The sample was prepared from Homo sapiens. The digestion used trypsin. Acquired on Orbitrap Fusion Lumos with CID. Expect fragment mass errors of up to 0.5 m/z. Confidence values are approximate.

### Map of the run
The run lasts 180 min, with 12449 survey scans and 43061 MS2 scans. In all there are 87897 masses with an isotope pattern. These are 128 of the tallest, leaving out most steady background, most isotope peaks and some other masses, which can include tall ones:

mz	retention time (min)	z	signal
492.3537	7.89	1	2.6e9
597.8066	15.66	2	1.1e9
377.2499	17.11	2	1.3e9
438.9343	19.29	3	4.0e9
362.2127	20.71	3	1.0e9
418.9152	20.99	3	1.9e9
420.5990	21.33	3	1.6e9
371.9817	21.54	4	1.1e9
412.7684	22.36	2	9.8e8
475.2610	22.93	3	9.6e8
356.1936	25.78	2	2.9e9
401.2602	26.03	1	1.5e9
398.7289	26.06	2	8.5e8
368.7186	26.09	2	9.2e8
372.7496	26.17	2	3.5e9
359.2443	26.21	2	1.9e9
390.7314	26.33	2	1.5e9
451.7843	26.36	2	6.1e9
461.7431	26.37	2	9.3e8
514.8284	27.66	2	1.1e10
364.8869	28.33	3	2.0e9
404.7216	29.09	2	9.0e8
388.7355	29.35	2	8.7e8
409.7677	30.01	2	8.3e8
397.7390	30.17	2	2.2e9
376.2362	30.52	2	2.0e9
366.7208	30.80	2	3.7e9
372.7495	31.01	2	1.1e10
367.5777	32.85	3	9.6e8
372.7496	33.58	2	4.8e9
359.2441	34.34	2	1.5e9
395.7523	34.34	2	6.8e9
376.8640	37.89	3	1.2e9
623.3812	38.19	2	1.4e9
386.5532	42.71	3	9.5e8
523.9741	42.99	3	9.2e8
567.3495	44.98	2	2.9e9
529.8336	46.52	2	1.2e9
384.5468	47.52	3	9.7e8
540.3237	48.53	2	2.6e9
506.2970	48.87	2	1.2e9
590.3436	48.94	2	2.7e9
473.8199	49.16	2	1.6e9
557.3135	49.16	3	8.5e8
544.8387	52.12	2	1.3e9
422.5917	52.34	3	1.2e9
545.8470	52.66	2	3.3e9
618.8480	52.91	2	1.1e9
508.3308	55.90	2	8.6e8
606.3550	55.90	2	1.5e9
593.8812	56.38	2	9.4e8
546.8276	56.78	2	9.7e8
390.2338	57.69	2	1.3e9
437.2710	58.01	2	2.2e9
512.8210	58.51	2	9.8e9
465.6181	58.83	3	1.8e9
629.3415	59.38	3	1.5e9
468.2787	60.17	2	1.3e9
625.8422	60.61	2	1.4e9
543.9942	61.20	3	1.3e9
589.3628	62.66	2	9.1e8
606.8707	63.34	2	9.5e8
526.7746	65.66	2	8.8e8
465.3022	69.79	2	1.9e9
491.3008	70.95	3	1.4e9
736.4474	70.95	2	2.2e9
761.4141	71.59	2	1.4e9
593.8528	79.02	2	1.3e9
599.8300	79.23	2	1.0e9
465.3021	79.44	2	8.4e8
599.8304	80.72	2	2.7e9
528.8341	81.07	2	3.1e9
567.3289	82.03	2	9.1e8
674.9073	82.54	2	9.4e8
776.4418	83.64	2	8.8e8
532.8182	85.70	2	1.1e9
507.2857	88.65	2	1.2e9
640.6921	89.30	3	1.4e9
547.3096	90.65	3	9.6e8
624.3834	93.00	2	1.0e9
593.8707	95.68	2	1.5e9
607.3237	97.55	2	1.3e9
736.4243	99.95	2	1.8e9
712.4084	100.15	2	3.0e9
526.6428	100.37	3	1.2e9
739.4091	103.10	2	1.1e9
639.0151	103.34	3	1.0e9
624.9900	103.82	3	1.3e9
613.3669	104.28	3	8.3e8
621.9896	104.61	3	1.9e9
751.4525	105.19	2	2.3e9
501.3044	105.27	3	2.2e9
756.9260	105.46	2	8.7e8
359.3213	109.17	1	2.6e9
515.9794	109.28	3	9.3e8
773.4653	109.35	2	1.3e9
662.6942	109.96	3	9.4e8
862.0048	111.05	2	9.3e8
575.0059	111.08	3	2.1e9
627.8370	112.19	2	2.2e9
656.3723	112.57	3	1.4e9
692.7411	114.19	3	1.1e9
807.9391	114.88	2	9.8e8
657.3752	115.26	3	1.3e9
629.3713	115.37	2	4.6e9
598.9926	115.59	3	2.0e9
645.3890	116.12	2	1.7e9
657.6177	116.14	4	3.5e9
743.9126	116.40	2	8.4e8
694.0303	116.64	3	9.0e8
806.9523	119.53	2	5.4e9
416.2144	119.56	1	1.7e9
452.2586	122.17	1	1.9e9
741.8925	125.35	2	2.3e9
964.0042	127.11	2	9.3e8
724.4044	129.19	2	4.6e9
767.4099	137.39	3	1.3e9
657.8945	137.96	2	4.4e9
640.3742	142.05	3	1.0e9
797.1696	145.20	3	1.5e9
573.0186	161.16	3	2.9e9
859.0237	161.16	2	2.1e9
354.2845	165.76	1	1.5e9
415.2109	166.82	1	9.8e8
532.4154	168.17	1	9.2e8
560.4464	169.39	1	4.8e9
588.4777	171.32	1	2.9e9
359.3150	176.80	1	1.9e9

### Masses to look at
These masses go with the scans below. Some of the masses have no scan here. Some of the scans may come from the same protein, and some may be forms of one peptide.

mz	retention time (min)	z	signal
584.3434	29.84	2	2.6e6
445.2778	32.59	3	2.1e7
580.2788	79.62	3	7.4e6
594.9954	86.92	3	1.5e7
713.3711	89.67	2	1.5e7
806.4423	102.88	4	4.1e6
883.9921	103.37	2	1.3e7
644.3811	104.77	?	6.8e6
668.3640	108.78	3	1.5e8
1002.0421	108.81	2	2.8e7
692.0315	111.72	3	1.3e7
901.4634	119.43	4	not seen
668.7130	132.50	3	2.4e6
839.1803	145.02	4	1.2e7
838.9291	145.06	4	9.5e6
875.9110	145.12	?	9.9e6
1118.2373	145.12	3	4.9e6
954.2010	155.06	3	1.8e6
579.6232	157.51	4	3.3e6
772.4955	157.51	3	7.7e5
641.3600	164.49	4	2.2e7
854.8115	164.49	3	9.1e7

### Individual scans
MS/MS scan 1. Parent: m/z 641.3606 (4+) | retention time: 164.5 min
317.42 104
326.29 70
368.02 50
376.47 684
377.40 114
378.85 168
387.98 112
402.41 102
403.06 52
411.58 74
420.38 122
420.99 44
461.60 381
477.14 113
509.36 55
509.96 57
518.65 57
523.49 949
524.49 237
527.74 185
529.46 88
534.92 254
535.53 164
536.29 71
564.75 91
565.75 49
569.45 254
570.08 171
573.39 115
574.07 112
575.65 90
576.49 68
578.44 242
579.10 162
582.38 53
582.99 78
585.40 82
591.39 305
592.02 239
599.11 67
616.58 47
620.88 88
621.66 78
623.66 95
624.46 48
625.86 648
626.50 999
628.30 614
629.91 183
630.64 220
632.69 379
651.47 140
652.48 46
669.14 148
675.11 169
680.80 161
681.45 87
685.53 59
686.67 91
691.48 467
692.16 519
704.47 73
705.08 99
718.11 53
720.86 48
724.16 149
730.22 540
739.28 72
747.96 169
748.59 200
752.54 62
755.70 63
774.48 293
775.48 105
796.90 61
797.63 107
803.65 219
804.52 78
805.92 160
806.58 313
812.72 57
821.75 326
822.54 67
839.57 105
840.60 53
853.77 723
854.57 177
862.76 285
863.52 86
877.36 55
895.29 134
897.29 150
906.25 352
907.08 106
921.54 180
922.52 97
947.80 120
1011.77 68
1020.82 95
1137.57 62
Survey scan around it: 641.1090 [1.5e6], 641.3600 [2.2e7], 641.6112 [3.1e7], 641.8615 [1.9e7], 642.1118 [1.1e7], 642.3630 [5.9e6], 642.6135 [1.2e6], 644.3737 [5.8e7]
Fragment assignments: 523.49 = y2, 853.77 = b14-18^2+, 376.47 = y1, 625.86 = b10-18^2+, 691.48 = b11^2+, 906.25 = b15^2+, 821.75 = y12^2+, 591.39 = y8^2+, 774.48 = b6, 862.76 = b14^2+, 578.44 = b9^2+, 524.49 = y2 M+1, 921.54 = b7, 747.96 = y11^2+, 897.29 = b15-18^2+, 651.47 = y3, 895.29 = y13^2+, 947.80 = b16-18^2+, 377.40 = y1 M+1, 477.14 = y6^2+, 775.48 = b6 M+1, 839.57 = y5, 402.41 = a2, 922.52 = b7 M+1, 1020.82 = b17^2+, 529.46 = b3, 704.47 = y10^2+, 326.29 = y3^2+, 755.70 = b12^2+, 752.54 = y4, 685.53 = b5-18, 840.60 = y5 M+1, 616.58 = b4, 652.48 = y3 M+1
Interpretation: (tmt)-EAVSSAFFSLLQTLSTQFK(tmt) (99%)
Protein: Myb-binding protein 1A (MYBBP1A, Q9BQG0)

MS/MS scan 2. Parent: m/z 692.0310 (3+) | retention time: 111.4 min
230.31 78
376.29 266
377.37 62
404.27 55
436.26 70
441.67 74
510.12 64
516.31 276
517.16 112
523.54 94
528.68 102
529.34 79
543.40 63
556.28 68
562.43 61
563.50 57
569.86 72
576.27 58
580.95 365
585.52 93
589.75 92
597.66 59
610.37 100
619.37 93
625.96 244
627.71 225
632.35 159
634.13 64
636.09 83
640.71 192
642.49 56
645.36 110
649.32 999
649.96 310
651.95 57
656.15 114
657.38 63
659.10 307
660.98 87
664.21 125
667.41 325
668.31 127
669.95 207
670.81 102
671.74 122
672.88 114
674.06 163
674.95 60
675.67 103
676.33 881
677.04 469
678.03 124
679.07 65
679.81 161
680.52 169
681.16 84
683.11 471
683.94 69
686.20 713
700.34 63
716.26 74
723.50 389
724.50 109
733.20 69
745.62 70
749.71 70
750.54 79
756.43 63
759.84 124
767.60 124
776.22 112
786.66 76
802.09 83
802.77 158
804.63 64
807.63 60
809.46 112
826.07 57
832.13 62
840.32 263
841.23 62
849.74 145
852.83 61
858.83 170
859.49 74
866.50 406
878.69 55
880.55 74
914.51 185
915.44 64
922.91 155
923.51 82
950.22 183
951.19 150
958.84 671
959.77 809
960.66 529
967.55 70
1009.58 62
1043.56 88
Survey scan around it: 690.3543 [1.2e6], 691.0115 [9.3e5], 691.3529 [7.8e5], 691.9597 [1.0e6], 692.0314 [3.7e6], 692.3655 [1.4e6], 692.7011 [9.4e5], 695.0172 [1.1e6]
Fragment assignments: 676.33 = b10^2+, 686.20 = precursor-18^3+, 866.50 = y13^2+, 723.50 = y4, 580.95 = y8^2+, 667.41 = b10-18^2+, 516.31 = y7^2+, 376.29 = y1, 914.51 = b6, 767.60 = b12-18^2+ or b5-18, 809.46 = y12^2+, 645.36 = y9^2+, 724.50 = y4 M+1, 610.37 = y3, 523.54 = y2, 585.52 = b3, 1043.56 = b7, 745.62 = y11^2+, 915.44 = b6 M+1, 377.37 = y1 M+1
Interpretation: (tmt)-INQLSEENGDLSFK(tmt) + a sodium ion in place of a proton (+21.982 Da) (site open) (90%)
Protein: Nuclear mitotic apparatus protein 1 (NUMA1, Q14980)

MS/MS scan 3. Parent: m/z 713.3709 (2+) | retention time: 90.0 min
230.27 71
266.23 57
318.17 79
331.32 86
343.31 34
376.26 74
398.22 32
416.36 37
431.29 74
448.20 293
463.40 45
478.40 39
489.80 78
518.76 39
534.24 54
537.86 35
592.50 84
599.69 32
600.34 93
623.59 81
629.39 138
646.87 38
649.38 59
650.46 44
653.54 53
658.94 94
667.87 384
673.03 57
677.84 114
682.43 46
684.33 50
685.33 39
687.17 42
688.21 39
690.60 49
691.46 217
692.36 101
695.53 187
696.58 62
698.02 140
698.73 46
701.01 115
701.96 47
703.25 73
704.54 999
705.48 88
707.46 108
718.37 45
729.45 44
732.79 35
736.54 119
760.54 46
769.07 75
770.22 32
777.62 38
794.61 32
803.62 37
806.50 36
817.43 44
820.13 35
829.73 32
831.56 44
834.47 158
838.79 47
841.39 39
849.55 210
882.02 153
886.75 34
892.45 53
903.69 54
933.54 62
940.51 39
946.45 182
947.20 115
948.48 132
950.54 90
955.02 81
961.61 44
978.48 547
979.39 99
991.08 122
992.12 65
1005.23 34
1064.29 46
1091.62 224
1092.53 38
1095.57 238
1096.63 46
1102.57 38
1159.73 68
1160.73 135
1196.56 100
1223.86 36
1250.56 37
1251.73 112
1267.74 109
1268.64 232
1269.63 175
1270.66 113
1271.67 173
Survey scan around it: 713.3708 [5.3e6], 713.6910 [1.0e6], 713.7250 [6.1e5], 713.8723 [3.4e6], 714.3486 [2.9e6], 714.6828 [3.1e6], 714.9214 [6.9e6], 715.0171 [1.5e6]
Fragment assignments: 704.54 = precursor-18^2+, 978.48 = b7, 448.20 = y3, 1095.57 = y9, 1091.62 = b8, 849.55 = b6, 834.47 = y7, 948.48 = y8, 736.54 = b5, 1251.73 = b9, 979.39 = b7 M+1, 950.54 = a7, 331.32 = b1, 592.50 = b3, 318.17 = y2-17, 431.29 = y3-17, 649.38 = b4, 1096.63 = y9 M+1, 718.37 = b5-18, 831.56 = b6-18, 817.43 = y7-17, 478.40 = b2, 1092.53 = b8 M+1
Interpretation: (tmt)-TFNGSIELC(cam)R (99%)
Protein: Rho guanine nucleotide exchange factor 2 (ARHGEF2, Q92974)

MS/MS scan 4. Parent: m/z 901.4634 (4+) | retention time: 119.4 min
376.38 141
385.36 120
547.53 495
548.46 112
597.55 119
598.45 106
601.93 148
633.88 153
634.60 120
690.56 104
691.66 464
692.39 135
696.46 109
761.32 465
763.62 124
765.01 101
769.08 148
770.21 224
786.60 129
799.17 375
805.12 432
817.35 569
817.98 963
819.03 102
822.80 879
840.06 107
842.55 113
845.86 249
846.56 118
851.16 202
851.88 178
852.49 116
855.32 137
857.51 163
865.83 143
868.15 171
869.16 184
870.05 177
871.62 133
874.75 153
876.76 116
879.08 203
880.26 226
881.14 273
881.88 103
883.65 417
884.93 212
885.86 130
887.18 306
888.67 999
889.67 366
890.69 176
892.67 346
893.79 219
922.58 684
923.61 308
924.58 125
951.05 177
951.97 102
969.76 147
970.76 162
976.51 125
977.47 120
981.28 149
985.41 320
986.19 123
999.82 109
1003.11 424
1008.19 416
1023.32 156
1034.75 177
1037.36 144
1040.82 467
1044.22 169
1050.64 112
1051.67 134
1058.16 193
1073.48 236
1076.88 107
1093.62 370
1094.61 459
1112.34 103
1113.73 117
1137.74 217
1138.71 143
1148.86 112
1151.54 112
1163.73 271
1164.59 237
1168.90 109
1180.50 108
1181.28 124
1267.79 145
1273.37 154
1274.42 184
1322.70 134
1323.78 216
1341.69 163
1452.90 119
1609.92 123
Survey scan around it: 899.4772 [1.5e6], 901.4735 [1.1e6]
Fragment assignments: 822.80 = b19^3+, 922.58 = y8, 817.35 = b11^2+, 1040.82 = b25^3+, 691.66 = b9^2+, 1003.11 = b24^3+, 799.17 = b18^3+, 985.41 = y18^2+, 923.61 = y8 M+1, 1137.74 = y10, 1323.78 = y12, 851.88 = y15^2+ or b20^3+, 951.05 = b14^2+, 633.88 = b8^2+, 1138.71 = y10 M+1, 385.36 = y3, 1452.90 = y13, 597.55 = y5, 1151.54 = b7, 1050.64 = y9, 696.46 = y6
Interpretation: (tmt)-RTFPLC(cam)FDDHDPAVIHEN(deam)ASQPEVLVPIR (50%); alternatively (tmt)-RTFPLC(cam)FDDHDPAVIHENASQ(deam)PEVLVPIR (30%); alternatively (tmt)-RTFPLC(cam)FDDHDPAVIHENASQPEVLVPIR via the M+1 peak (5%)
Protein: SWI/SNF-related matrix-associated actin-dependent regulator of chromatin subfamily B member 1 (SMARCB1, Q12824)

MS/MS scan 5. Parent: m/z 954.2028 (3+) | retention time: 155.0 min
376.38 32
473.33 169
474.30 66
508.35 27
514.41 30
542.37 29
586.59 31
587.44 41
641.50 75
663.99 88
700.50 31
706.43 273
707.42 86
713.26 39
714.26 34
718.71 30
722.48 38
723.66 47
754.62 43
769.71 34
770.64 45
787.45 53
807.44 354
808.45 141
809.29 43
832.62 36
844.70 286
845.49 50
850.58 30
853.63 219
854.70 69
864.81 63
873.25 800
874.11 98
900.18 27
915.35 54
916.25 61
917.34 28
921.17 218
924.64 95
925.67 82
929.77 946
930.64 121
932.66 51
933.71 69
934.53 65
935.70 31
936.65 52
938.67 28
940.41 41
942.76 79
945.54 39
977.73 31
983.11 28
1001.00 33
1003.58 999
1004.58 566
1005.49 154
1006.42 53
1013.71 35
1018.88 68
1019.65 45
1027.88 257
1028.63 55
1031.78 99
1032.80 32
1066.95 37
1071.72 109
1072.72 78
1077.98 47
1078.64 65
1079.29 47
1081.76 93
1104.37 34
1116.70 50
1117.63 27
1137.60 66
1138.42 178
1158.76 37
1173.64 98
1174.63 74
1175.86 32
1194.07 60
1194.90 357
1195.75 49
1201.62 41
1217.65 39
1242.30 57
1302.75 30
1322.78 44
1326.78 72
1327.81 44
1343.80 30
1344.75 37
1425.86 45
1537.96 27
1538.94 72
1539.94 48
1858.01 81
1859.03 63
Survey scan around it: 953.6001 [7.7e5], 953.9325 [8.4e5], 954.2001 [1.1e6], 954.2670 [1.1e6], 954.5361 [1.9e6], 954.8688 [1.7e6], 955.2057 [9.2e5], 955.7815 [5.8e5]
Fragment assignments: 1003.58 = y8, 929.77 = b16^2+, 873.25 = b15^2+, 807.44 = y6, 844.70 = b14^2+, 706.43 = y5, 1027.88 = b18^2+, 853.63 = b6, 1071.72 = b8, 1173.64 = y10, 924.64 = b7, 707.42 = y5 M+1, 1858.01 = b16, 1072.72 = b8 M+1, 641.50 = b4, 1174.63 = y10 M+1, 854.70 = b6 M+1, 1859.03 = b16 M+1, 1116.70 = y9, 723.66 = b12^2+, 754.62 = b5, 1158.76 = b9, 514.41 = a3, 1343.80 = b23^2+, 542.37 = b3, 508.35 = y3, 1117.63 = y9 M+1
Interpretation: (tmt)-QLAVLVAFSSVTNQGLPVTPTFWR (99%)
Protein: Myb-binding protein 1A (MYBBP1A, Q9BQG0)

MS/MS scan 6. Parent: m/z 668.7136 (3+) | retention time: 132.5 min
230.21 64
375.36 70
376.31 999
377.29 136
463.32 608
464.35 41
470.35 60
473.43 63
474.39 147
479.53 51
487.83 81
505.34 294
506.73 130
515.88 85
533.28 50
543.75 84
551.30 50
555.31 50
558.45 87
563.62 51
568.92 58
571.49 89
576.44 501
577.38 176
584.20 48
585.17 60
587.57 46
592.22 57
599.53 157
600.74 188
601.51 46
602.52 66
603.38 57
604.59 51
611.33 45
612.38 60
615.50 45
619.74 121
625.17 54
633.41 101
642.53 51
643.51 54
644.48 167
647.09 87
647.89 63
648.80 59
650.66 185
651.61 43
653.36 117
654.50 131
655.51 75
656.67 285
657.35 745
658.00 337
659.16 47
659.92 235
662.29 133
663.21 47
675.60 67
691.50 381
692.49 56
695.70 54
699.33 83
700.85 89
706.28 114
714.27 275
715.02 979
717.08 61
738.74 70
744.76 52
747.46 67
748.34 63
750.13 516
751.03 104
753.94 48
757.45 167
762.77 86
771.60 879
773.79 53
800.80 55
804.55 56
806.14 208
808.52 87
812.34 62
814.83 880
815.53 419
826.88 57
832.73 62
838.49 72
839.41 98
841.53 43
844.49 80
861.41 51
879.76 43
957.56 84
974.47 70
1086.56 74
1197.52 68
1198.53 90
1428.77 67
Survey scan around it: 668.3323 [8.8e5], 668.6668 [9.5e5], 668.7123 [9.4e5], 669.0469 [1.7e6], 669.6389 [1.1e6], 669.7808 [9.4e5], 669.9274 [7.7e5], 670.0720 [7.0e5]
Fragment assignments: 376.31 = y1, 715.02 = b11^2+, 814.83 = b13^2+, 771.60 = b12^2+, 657.35 = b10^2+, 463.32 = y2, 576.44 = y3, 691.50 = y4, 806.14 = b13-18^2+, 600.74 = b9^2+, 577.38 = y3 M+1, 644.48 = b4, 757.45 = b5, 377.29 = y1 M+1, 558.45 = y3-18, 957.56 = b7, 543.75 = b8^2+, 844.49 = b6, 1086.56 = b8, 1428.77 = b11, 470.35 = b7-18^2+, 804.55 = y5, 692.49 = y4 M+1, 464.35 = y2 M+1
Interpretation: (tmt)-GELDLSLENLDLSK(tmt) (99%)
Protein: OTU domain-containing protein 4 (OTUD4, Q01804)

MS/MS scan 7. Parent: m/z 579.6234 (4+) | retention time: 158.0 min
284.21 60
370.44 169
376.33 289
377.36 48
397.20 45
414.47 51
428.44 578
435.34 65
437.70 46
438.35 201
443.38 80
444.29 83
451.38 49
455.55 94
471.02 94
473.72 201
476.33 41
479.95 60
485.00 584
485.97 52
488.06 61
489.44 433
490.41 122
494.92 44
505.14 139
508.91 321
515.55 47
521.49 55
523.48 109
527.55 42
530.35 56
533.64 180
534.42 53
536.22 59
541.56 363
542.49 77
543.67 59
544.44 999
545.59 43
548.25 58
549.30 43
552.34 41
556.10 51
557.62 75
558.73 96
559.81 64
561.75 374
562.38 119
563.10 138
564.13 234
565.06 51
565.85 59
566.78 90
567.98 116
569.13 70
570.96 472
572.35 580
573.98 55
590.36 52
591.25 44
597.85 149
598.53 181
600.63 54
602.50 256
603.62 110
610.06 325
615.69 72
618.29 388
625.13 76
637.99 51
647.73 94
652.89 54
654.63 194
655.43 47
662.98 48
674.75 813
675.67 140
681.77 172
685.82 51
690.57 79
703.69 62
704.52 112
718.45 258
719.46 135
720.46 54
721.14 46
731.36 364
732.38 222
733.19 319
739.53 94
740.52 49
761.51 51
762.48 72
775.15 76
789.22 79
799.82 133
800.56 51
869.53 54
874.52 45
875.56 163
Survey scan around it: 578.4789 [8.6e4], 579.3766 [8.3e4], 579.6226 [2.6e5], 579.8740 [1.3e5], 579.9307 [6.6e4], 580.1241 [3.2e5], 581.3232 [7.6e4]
Fragment assignments: 674.75 = y10^2+, 485.00 = b7^2+, 572.35 = b14^3+ or b4-18, 428.44 = b6^2+, 489.44 = y2, 618.29 = y9^2+, 561.75 = y8^2+, 731.36 = y11^2+, 541.56 = b8^2+, 610.06 = b15^3+, 376.33 = y1, 718.45 = b5, 602.50 = y3, 654.63 = b10^2+, 370.44 = y4^2+, 597.85 = b9^2+, 505.14 = y7^2+, 719.46 = b5 M+1, 799.82 = y12^2+, 490.41 = y2 M+1, 603.62 = y3 M+1, 739.53 = y4, 455.55 = y6^2+, 647.73 = b16^3+, 443.38 = b3, 590.36 = b4, 740.52 = y4 M+1, 377.36 = y1 M+1
Interpretation: (tmt)-AAAFQHLLLLVGIHLLK(tmt) (99%)
Protein: Myb-binding protein 1A (MYBBP1A, Q9BQG0)

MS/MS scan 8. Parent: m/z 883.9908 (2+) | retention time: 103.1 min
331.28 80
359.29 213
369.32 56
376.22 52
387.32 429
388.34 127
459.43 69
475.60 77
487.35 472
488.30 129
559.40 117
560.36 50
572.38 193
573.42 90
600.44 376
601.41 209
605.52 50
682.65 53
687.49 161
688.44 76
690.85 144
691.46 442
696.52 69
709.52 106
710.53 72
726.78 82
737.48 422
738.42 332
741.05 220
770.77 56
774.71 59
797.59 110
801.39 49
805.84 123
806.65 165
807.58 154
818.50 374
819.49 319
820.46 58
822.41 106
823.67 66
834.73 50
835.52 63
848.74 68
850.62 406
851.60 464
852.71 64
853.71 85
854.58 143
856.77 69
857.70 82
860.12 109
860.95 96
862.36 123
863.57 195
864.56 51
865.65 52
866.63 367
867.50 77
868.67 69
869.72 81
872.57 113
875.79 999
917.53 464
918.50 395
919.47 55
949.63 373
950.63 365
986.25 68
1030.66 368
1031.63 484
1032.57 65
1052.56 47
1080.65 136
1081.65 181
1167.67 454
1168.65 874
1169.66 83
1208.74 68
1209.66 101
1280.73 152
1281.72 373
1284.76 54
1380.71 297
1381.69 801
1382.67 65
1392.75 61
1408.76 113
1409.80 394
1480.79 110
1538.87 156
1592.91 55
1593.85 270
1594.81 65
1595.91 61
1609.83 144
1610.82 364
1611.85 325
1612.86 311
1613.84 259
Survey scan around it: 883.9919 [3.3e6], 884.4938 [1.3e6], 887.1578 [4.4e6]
Fragment assignments: 487.35 = b2, 917.53 = y8, 1167.67 = y10, 387.32 = y3, 737.48 = b4, 850.62 = b5, 600.44 = b3, 818.50 = y7, 949.63 = b6, 1030.66 = y9, 1380.71 = b10, 359.29 = b1, 572.38 = a3, 687.49 = y6, 1280.73 = y11, 1080.65 = b7, 488.30 = b2 M+1, 388.34 = y3 M+1, 559.40 = y5, 1408.76 = y12, 709.52 = a4, 331.28 = a1, 688.44 = y6 M+1, 1208.74 = b8, 369.32 = y3-18, 1592.91 = b12, 560.36 = y5 M+1, 801.39 = y7-17
Interpretation: (tmt)-EQLHLVMQGDVIR (99%)
Protein: Myb-binding protein 1A (MYBBP1A, Q9BQG0)

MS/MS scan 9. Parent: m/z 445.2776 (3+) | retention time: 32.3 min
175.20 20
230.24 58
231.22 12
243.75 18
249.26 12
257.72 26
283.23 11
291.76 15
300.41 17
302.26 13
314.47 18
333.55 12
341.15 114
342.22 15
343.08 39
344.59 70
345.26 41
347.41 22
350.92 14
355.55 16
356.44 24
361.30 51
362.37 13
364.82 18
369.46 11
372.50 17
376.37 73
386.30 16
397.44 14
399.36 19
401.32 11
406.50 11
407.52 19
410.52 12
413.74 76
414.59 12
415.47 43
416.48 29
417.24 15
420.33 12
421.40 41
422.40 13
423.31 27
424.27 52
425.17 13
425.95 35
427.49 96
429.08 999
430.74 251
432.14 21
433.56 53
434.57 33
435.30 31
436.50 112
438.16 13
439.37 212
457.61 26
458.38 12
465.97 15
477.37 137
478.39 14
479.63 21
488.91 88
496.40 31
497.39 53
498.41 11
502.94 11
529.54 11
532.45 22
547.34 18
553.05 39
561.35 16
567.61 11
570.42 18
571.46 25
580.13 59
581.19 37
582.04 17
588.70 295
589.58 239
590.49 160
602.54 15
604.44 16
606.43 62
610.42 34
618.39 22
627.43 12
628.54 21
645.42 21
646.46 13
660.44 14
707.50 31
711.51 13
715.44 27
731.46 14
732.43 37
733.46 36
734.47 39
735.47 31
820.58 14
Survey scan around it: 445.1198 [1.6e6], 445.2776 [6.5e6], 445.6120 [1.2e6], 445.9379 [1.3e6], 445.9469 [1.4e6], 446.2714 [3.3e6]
Fragment assignments: 429.08 = b5^2+, 439.37 = precursor-18^3+, 477.37 = y2, 376.37 = y1, 606.43 = y3, 497.39 = b2-17, 496.40 = b2-18, 707.50 = y4, 478.39 = y2 M+1, 498.41 = b2-17 M+1
Interpretation: (tmt)-RQITETK(tmt) (98%)
Protein: Ras-associated and pleckstrin homology domains-containing protein 1 (RAPH1, Q70E73)

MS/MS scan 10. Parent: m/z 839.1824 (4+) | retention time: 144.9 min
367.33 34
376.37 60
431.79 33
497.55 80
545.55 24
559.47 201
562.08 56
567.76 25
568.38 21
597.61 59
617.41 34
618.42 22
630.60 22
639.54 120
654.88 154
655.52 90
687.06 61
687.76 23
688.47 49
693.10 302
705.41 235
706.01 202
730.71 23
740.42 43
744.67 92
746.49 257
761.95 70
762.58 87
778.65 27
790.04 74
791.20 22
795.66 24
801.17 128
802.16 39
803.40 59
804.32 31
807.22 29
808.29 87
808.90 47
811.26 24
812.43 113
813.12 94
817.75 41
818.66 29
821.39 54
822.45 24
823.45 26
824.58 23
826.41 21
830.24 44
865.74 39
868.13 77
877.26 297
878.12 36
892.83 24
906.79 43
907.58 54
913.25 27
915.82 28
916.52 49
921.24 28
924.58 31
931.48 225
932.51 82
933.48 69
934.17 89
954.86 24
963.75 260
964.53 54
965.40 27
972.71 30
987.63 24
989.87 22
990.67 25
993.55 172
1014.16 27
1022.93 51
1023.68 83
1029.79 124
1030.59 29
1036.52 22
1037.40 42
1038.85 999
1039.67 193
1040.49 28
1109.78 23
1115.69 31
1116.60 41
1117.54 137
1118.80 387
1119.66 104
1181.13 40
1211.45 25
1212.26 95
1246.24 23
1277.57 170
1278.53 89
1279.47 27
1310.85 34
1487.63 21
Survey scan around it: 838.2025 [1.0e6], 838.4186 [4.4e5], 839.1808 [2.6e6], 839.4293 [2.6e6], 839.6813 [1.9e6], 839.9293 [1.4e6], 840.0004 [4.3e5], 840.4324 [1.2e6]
Fragment assignments: 1038.85 = y14^2+, 1118.80 = y15^2+, 693.10 = y14^3+, 877.26 = y11^2+, 963.75 = b15-18^2+, 746.49 = y15^3+, 705.41 = y8^2+, 931.48 = b7, 559.47 = b8^2+, 993.55 = y4, 1277.57 = b9, 1117.54 = b8, 801.17 = b12^2+, 1029.79 = y14-18^2+, 639.54 = b9^2+, 812.43 = y10^2+, 744.67 = b11^2+, 1278.53 = b9 M+1, 808.29 = y16^3+, 932.51 = b7 M+1, 497.55 = y4^2+, 376.37 = y1, 803.40 = b6, 688.47 = b5, 617.41 = b4, 804.32 = b6 M+1, 1487.63 = b11
Interpretation: (tmt)-NTGDADQWC(cam)PLLETLTDAEMEK(tmt)K(tmt) via the M+1 peak (99%)
Protein: SWI/SNF-related matrix-associated actin-dependent regulator of chromatin subfamily B member 1 (SMARCB1, Q12824)

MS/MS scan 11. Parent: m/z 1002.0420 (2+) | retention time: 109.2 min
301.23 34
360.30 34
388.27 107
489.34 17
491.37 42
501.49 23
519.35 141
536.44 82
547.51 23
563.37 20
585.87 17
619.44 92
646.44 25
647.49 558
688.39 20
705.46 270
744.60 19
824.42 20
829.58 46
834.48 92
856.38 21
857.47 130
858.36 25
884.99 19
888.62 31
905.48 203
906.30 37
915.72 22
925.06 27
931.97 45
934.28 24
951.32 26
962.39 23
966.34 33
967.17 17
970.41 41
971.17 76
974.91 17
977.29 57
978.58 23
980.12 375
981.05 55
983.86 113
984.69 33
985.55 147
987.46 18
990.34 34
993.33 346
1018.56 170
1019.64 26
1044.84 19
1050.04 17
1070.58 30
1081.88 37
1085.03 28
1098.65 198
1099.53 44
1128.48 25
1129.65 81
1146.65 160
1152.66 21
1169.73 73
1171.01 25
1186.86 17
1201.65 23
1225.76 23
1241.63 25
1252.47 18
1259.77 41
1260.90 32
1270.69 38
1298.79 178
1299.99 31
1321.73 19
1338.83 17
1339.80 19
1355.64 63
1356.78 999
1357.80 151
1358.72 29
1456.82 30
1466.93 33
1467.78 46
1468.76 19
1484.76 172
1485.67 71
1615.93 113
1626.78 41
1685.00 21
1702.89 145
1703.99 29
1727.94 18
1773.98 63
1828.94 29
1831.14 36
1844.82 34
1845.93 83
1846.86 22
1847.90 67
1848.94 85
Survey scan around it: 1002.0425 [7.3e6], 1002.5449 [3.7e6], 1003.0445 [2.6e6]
Fragment assignments: 1356.78 = y13, 647.49 = b4, 993.33 = precursor-18^2+, 705.46 = y7, 905.48 = y9, 1098.65 = b8, 1298.79 = b10, 1484.76 = y14, 1018.56 = y10, 1146.65 = y11, 1357.80 = y13 M+1, 985.55 = b7, 1702.89 = y16, 519.35 = b3, 857.47 = b6, 1615.93 = y15, 388.27 = b2, 834.48 = y8, 619.44 = a4, 1129.65 = y11-17, 1169.73 = b9, 1485.67 = y14 M+1, 1355.64 = b11, 829.58 = a6, 1467.78 = y14-17, 1099.53 = b8 M+1, 491.37 = a3, 1259.77 = y12, 1626.78 = b14, 906.30 = y9 M+1, 301.23 = b1, 1466.93 = y14-18, 1260.90 = y12 M+1, 1456.82 = b12, 1828.94 = b16, 1703.99 = y16 M+1, 1019.64 = y10 M+1, 858.36 = b6 M+1, 1241.63 = y12-18, 1685.00 = y16-18, 1152.66 = b9-17, 688.39 = y7-17, 1468.76 = y14-17 M+1, 1339.80 = y13-17, 1727.94 = b15
Interpretation: (tmt)-ASMQPIQIAEGTGITTR (99%)
Protein: Nuclear mitotic apparatus protein 1 (NUMA1, Q14980)

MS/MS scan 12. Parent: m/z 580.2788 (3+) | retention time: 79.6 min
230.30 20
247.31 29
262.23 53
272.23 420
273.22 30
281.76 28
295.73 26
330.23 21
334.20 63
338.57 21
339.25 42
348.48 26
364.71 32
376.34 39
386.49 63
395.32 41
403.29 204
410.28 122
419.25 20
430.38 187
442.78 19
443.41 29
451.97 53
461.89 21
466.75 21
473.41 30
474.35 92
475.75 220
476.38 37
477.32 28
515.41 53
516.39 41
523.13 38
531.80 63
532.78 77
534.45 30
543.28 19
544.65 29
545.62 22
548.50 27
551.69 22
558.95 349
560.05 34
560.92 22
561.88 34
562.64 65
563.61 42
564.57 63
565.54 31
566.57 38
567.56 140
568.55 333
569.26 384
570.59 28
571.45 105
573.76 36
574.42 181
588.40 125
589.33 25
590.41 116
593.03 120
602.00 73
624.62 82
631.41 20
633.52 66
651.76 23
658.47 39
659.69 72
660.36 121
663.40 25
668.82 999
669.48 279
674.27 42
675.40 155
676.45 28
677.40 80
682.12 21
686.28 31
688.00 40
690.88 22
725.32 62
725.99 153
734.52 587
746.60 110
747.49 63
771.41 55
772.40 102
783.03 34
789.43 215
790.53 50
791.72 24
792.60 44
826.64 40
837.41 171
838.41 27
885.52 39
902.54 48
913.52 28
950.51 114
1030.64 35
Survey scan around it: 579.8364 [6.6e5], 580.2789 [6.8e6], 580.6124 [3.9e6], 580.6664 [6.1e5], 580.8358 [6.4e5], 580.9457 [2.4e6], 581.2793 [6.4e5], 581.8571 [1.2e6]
Fragment assignments: 668.82 = b10^2+, 734.52 = b11^2+, 272.23 = y2, 475.75 = b6^2+, 789.43 = y7, 403.29 = y3, 574.42 = precursor-18^3+, 837.41 = b5, 675.40 = y6, 567.56 = b8-18^2+, 588.40 = y5, 590.41 = b3, 950.51 = b6, 772.40 = y7-17, 474.35 = y4, 624.62 = b9-18^2+, 677.40 = b4, 531.80 = y9^2+, 790.53 = y7 M+1, 902.54 = y8, 676.45 = y6 M+1, 838.41 = b5 M+1, 589.33 = y5 M+1
Interpretation: (tmt)-SC(cam)ISC(cam)LNSNAMPR (99%)
Protein: Peptidyl-tRNA hydrolase (PTRH1, Q86Y79)

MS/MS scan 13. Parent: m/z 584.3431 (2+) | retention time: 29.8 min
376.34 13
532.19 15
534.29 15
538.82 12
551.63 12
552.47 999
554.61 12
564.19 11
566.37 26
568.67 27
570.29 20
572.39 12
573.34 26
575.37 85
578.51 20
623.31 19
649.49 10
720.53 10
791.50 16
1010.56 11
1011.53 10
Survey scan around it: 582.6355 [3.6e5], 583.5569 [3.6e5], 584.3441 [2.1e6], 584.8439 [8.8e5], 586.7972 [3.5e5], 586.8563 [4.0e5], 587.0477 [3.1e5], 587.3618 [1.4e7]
Fragment assignments: 575.37 = precursor-18^2+, 578.51 = a4
Interpretation: (tmt)-M(ox)AASSVK(tmt) (45%); alternatively (tmt)-M(ox)ASVTGK(tmt) (40%)
Protein: Myb-binding protein 1A (MYBBP1A, Q9BQG0), if the peptide is right

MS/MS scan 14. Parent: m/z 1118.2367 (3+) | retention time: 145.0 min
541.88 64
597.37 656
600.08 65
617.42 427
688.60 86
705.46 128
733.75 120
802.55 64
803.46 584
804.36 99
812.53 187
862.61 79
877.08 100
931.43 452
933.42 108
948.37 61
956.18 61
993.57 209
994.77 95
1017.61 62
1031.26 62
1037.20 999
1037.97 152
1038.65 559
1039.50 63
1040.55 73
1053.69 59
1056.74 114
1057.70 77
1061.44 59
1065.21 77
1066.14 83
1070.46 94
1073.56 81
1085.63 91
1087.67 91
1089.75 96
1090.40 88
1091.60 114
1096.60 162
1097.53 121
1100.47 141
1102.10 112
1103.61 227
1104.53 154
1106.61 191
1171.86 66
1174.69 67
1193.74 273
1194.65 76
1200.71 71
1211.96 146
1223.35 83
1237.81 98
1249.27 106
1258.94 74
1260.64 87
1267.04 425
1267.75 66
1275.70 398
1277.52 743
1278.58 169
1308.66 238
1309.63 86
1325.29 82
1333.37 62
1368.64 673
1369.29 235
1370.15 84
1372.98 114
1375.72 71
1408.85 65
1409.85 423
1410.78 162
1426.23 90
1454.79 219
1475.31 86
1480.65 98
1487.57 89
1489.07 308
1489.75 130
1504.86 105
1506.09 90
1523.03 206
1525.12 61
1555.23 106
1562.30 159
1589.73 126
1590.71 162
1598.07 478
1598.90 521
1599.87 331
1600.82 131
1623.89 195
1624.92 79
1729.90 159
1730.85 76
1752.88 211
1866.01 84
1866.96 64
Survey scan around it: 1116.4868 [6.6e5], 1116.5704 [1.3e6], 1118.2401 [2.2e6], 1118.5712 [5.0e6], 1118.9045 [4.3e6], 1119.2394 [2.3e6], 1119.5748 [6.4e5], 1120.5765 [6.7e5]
Fragment assignments: 1277.52 = b9, 1368.64 = y19^2+, 597.37 = y6^2+, 803.46 = b6, 1038.65 = y14^2+, 931.43 = b7, 617.42 = b4, 1409.85 = y8, 1275.70 = y17^2+, 1489.07 = b22^2+, 1193.74 = y6, 1308.66 = y7, 1454.79 = y21^2+, 1752.88 = y11, 993.57 = y4, 1523.03 = y9, 1623.89 = y10, 812.53 = y10^2+, 1278.58 = b9 M+1, 1410.78 = y8 M+1, 1729.90 = b13, 1211.96 = y16^2+, 1100.47 = b8-17, 705.46 = y8^2+, 733.75 = y2, 933.42 = y12^2+, 1504.86 = y9-18, 877.08 = y11^2+, 804.36 = b6 M+1, 994.77 = y4 M+1, 1426.23 = y20^2+, 1487.57 = b11, 1309.63 = y7 M+1, 1866.01 = y12, 862.61 = y3, 1624.92 = y10 M+1, 1730.85 = b13 M+1, 1194.65 = y6 M+1, 1866.96 = y12 M+1, 1333.37 = y18^2+
Interpretation: (tmt)-NTGDADQWC(cam)PLLETLTDAEMEK(tmt)K(tmt) (99%)
Protein: SWI/SNF-related matrix-associated actin-dependent regulator of chromatin subfamily B member 1 (SMARCB1, Q12824)

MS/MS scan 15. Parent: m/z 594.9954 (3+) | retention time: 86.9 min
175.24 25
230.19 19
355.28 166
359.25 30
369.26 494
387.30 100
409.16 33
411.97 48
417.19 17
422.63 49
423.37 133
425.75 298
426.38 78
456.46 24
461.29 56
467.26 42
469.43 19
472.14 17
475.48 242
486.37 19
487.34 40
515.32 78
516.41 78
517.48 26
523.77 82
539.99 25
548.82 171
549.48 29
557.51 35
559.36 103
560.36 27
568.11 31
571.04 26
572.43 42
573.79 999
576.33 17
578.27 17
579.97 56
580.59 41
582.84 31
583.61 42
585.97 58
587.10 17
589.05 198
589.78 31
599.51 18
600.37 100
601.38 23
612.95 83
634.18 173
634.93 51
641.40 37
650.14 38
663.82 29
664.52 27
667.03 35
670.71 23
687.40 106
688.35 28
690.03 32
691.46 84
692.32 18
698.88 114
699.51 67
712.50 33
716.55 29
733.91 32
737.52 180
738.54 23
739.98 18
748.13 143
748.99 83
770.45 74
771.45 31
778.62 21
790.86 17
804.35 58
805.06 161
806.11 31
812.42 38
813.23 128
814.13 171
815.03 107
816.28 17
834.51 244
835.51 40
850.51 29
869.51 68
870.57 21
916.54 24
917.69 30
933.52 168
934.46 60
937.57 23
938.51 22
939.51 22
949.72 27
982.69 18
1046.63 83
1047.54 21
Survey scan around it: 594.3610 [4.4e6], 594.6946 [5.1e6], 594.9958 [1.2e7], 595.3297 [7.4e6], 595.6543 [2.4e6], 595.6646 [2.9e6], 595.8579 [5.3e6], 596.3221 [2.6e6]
Compared with scan 8, this peptide measures about 16.00 Da heavier. Recurring here: scan 8's b2, b3, b4, b5, b6, y3, y5 and y6. Moved by the same mass: scan 8's y7 to 834.51, y8 to 933.52, y9 to 1046.63.
Fragment assignments: 369.26 = y3-18 or b4^2+, 425.75 = b5^2+, 834.51 = y7, 475.48 = b6^2+, 589.05 = precursor-18^3+, 737.52 = b4, 548.82 = b7^2+, 933.52 = y8, 805.06 = b12^2+, 698.88 = b10^2+, 687.40 = y6, 559.36 = y5, 600.37 = b3, 387.30 = y3, 612.95 = b8^2+, 1046.63 = y9, 523.77 = y9^2+, 934.46 = y8 M+1, 572.43 = a3, 835.51 = y7 M+1, 487.34 = b2, 641.40 = b9^2+, 359.25 = b1, 850.51 = b5, 688.35 = y6 M+1, 560.36 = y5 M+1, 949.72 = b6, 175.24 = y1, 601.38 = b3 M+1, 738.54 = b4 M+1, 1047.54 = y9 M+1
Interpretation: (tmt)-EQLHLVM(ox)QGDVIR (99%)
Protein: Myb-binding protein 1A (MYBBP1A, Q9BQG0)

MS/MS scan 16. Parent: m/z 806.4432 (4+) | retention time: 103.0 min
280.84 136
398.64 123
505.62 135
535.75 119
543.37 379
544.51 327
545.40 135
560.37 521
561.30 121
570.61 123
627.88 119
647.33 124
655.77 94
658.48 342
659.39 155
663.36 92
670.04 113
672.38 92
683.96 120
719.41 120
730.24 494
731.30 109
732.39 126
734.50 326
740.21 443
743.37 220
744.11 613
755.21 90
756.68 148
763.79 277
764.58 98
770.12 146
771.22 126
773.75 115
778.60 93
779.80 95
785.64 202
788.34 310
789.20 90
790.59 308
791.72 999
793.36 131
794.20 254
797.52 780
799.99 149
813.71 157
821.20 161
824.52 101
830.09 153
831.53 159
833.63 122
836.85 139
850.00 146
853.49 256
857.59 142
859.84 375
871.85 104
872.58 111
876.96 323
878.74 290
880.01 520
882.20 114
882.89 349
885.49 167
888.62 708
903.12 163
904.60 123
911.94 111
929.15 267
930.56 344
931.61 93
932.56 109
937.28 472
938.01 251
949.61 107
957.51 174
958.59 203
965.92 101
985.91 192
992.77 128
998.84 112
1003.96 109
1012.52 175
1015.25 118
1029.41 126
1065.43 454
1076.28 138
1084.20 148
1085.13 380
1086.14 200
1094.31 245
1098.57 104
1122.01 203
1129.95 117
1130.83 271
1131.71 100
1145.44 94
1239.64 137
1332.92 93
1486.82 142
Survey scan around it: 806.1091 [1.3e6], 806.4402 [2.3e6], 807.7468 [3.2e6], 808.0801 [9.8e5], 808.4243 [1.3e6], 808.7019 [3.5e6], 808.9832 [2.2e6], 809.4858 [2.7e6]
Fragment assignments: 797.52 = b17^3+, 888.62 = b20^3+, 560.37 = y3, 740.21 = b15^3+, 859.84 = b19^3+, 734.50 = y5 or b11^2+, 878.74 = y12^2+, 929.15 = y13^2+, 985.91 = y14^2+, 821.20 = y11^2+, 280.84 = y3^2+, 647.33 = y4, 570.61 = b8^2+, 833.63 = y6, 561.30 = y3 M+1, 683.96 = b10^2+, 1145.44 = b16^2+
Interpretation: (tmt)-RPEPSTLENITDDK(tmt)YATVSSPSK(tmt) (98%)
Protein: OTU domain-containing protein 4 (OTUD4, Q01804)

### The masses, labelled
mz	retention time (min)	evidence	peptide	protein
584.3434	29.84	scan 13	(tmt)-M(ox)AASSVK(tmt) (only a guess)	MYBBP1A, if the peptide is right
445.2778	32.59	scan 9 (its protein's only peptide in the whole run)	(tmt)-RQITETK(tmt)	RAPH1 (rests on one peptide)
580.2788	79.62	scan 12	(tmt)-SC(cam)ISC(cam)LNSNAMPR	PTRH1
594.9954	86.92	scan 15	(tmt)-EQLHLVM(ox)QGDVIR	MYBBP1A
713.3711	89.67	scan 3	(tmt)-TFNGSIELC(cam)R	ARHGEF2
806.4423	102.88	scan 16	(tmt)-RPEPSTLENITDDK(tmt)YATVSSPSK(tmt)	OTUD4
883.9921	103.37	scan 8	(tmt)-EQLHLVMQGDVIR	MYBBP1A
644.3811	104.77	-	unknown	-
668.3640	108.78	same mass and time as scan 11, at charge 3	(tmt)-ASMQPIQIAEGTGITTR	NUMA1
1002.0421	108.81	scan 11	(tmt)-ASMQPIQIAEGTGITTR	NUMA1
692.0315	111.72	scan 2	(tmt)-INQLSEENGDLSFK(tmt) plus a sodium ion in place of a proton (+21.982 Da), site not determined	NUMA1
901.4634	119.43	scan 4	(tmt)-RTFPLC(cam)FDDHDPAVIHEN(deam)ASQPEVLVPIR (uncertain)	SMARCB1
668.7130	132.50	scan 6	(tmt)-GELDLSLENLDLSK(tmt)	OTUD4
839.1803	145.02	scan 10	(tmt)-NTGDADQWC(cam)PLLETLTDAEMEK(tmt)K(tmt) via the M+1 peak	SMARCB1
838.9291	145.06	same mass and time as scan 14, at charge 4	(tmt)-NTGDADQWC(cam)PLLETLTDAEMEK(tmt)K(tmt)	SMARCB1
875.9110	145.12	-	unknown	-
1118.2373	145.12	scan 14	(tmt)-NTGDADQWC(cam)PLLETLTDAEMEK(tmt)K(tmt)	SMARCB1
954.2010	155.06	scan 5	(tmt)-QLAVLVAFSSVTNQGLPVTPTFWR	MYBBP1A
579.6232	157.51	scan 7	(tmt)-AAAFQHLLLLVGIHLLK(tmt)	MYBBP1A
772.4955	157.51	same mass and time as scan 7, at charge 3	(tmt)-AAAFQHLLLLVGIHLLK(tmt)	MYBBP1A
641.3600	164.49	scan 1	(tmt)-EAVSSAFFSLLQTLSTQFK(tmt)	MYBBP1A
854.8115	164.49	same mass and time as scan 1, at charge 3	(tmt)-EAVSSAFFSLLQTLSTQFK(tmt)	MYBBP1A

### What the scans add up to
- Scans 1, 5, 7, 8 and 15: 4 peptides of Myb-binding protein 1A (MYBBP1A, Q9BQG0). These scans cover residues 319-331, 370-393, 511-529 and 592-608 of its 1328 residues. Scan 13 may belong here too.
- Scans 2 and 11: 2 peptides of Nuclear mitotic apparatus protein 1 (NUMA1, Q14980). These scans cover residues 313-326 and 1968-1984 of its 2115 residues.
- Scans 4, 10 and 14: 2 peptides of SWI/SNF-related matrix-associated actin-dependent regulator of chromatin subfamily B member 1 (SMARCB1, Q12824). These scans cover residues 162-190 and 342-364 of its 385 residues.
- Scans 6 and 16: 2 peptides of OTU domain-containing protein 4 (OTUD4, Q01804). These scans cover residues 527-549 and 888-901 of its 1114 residues.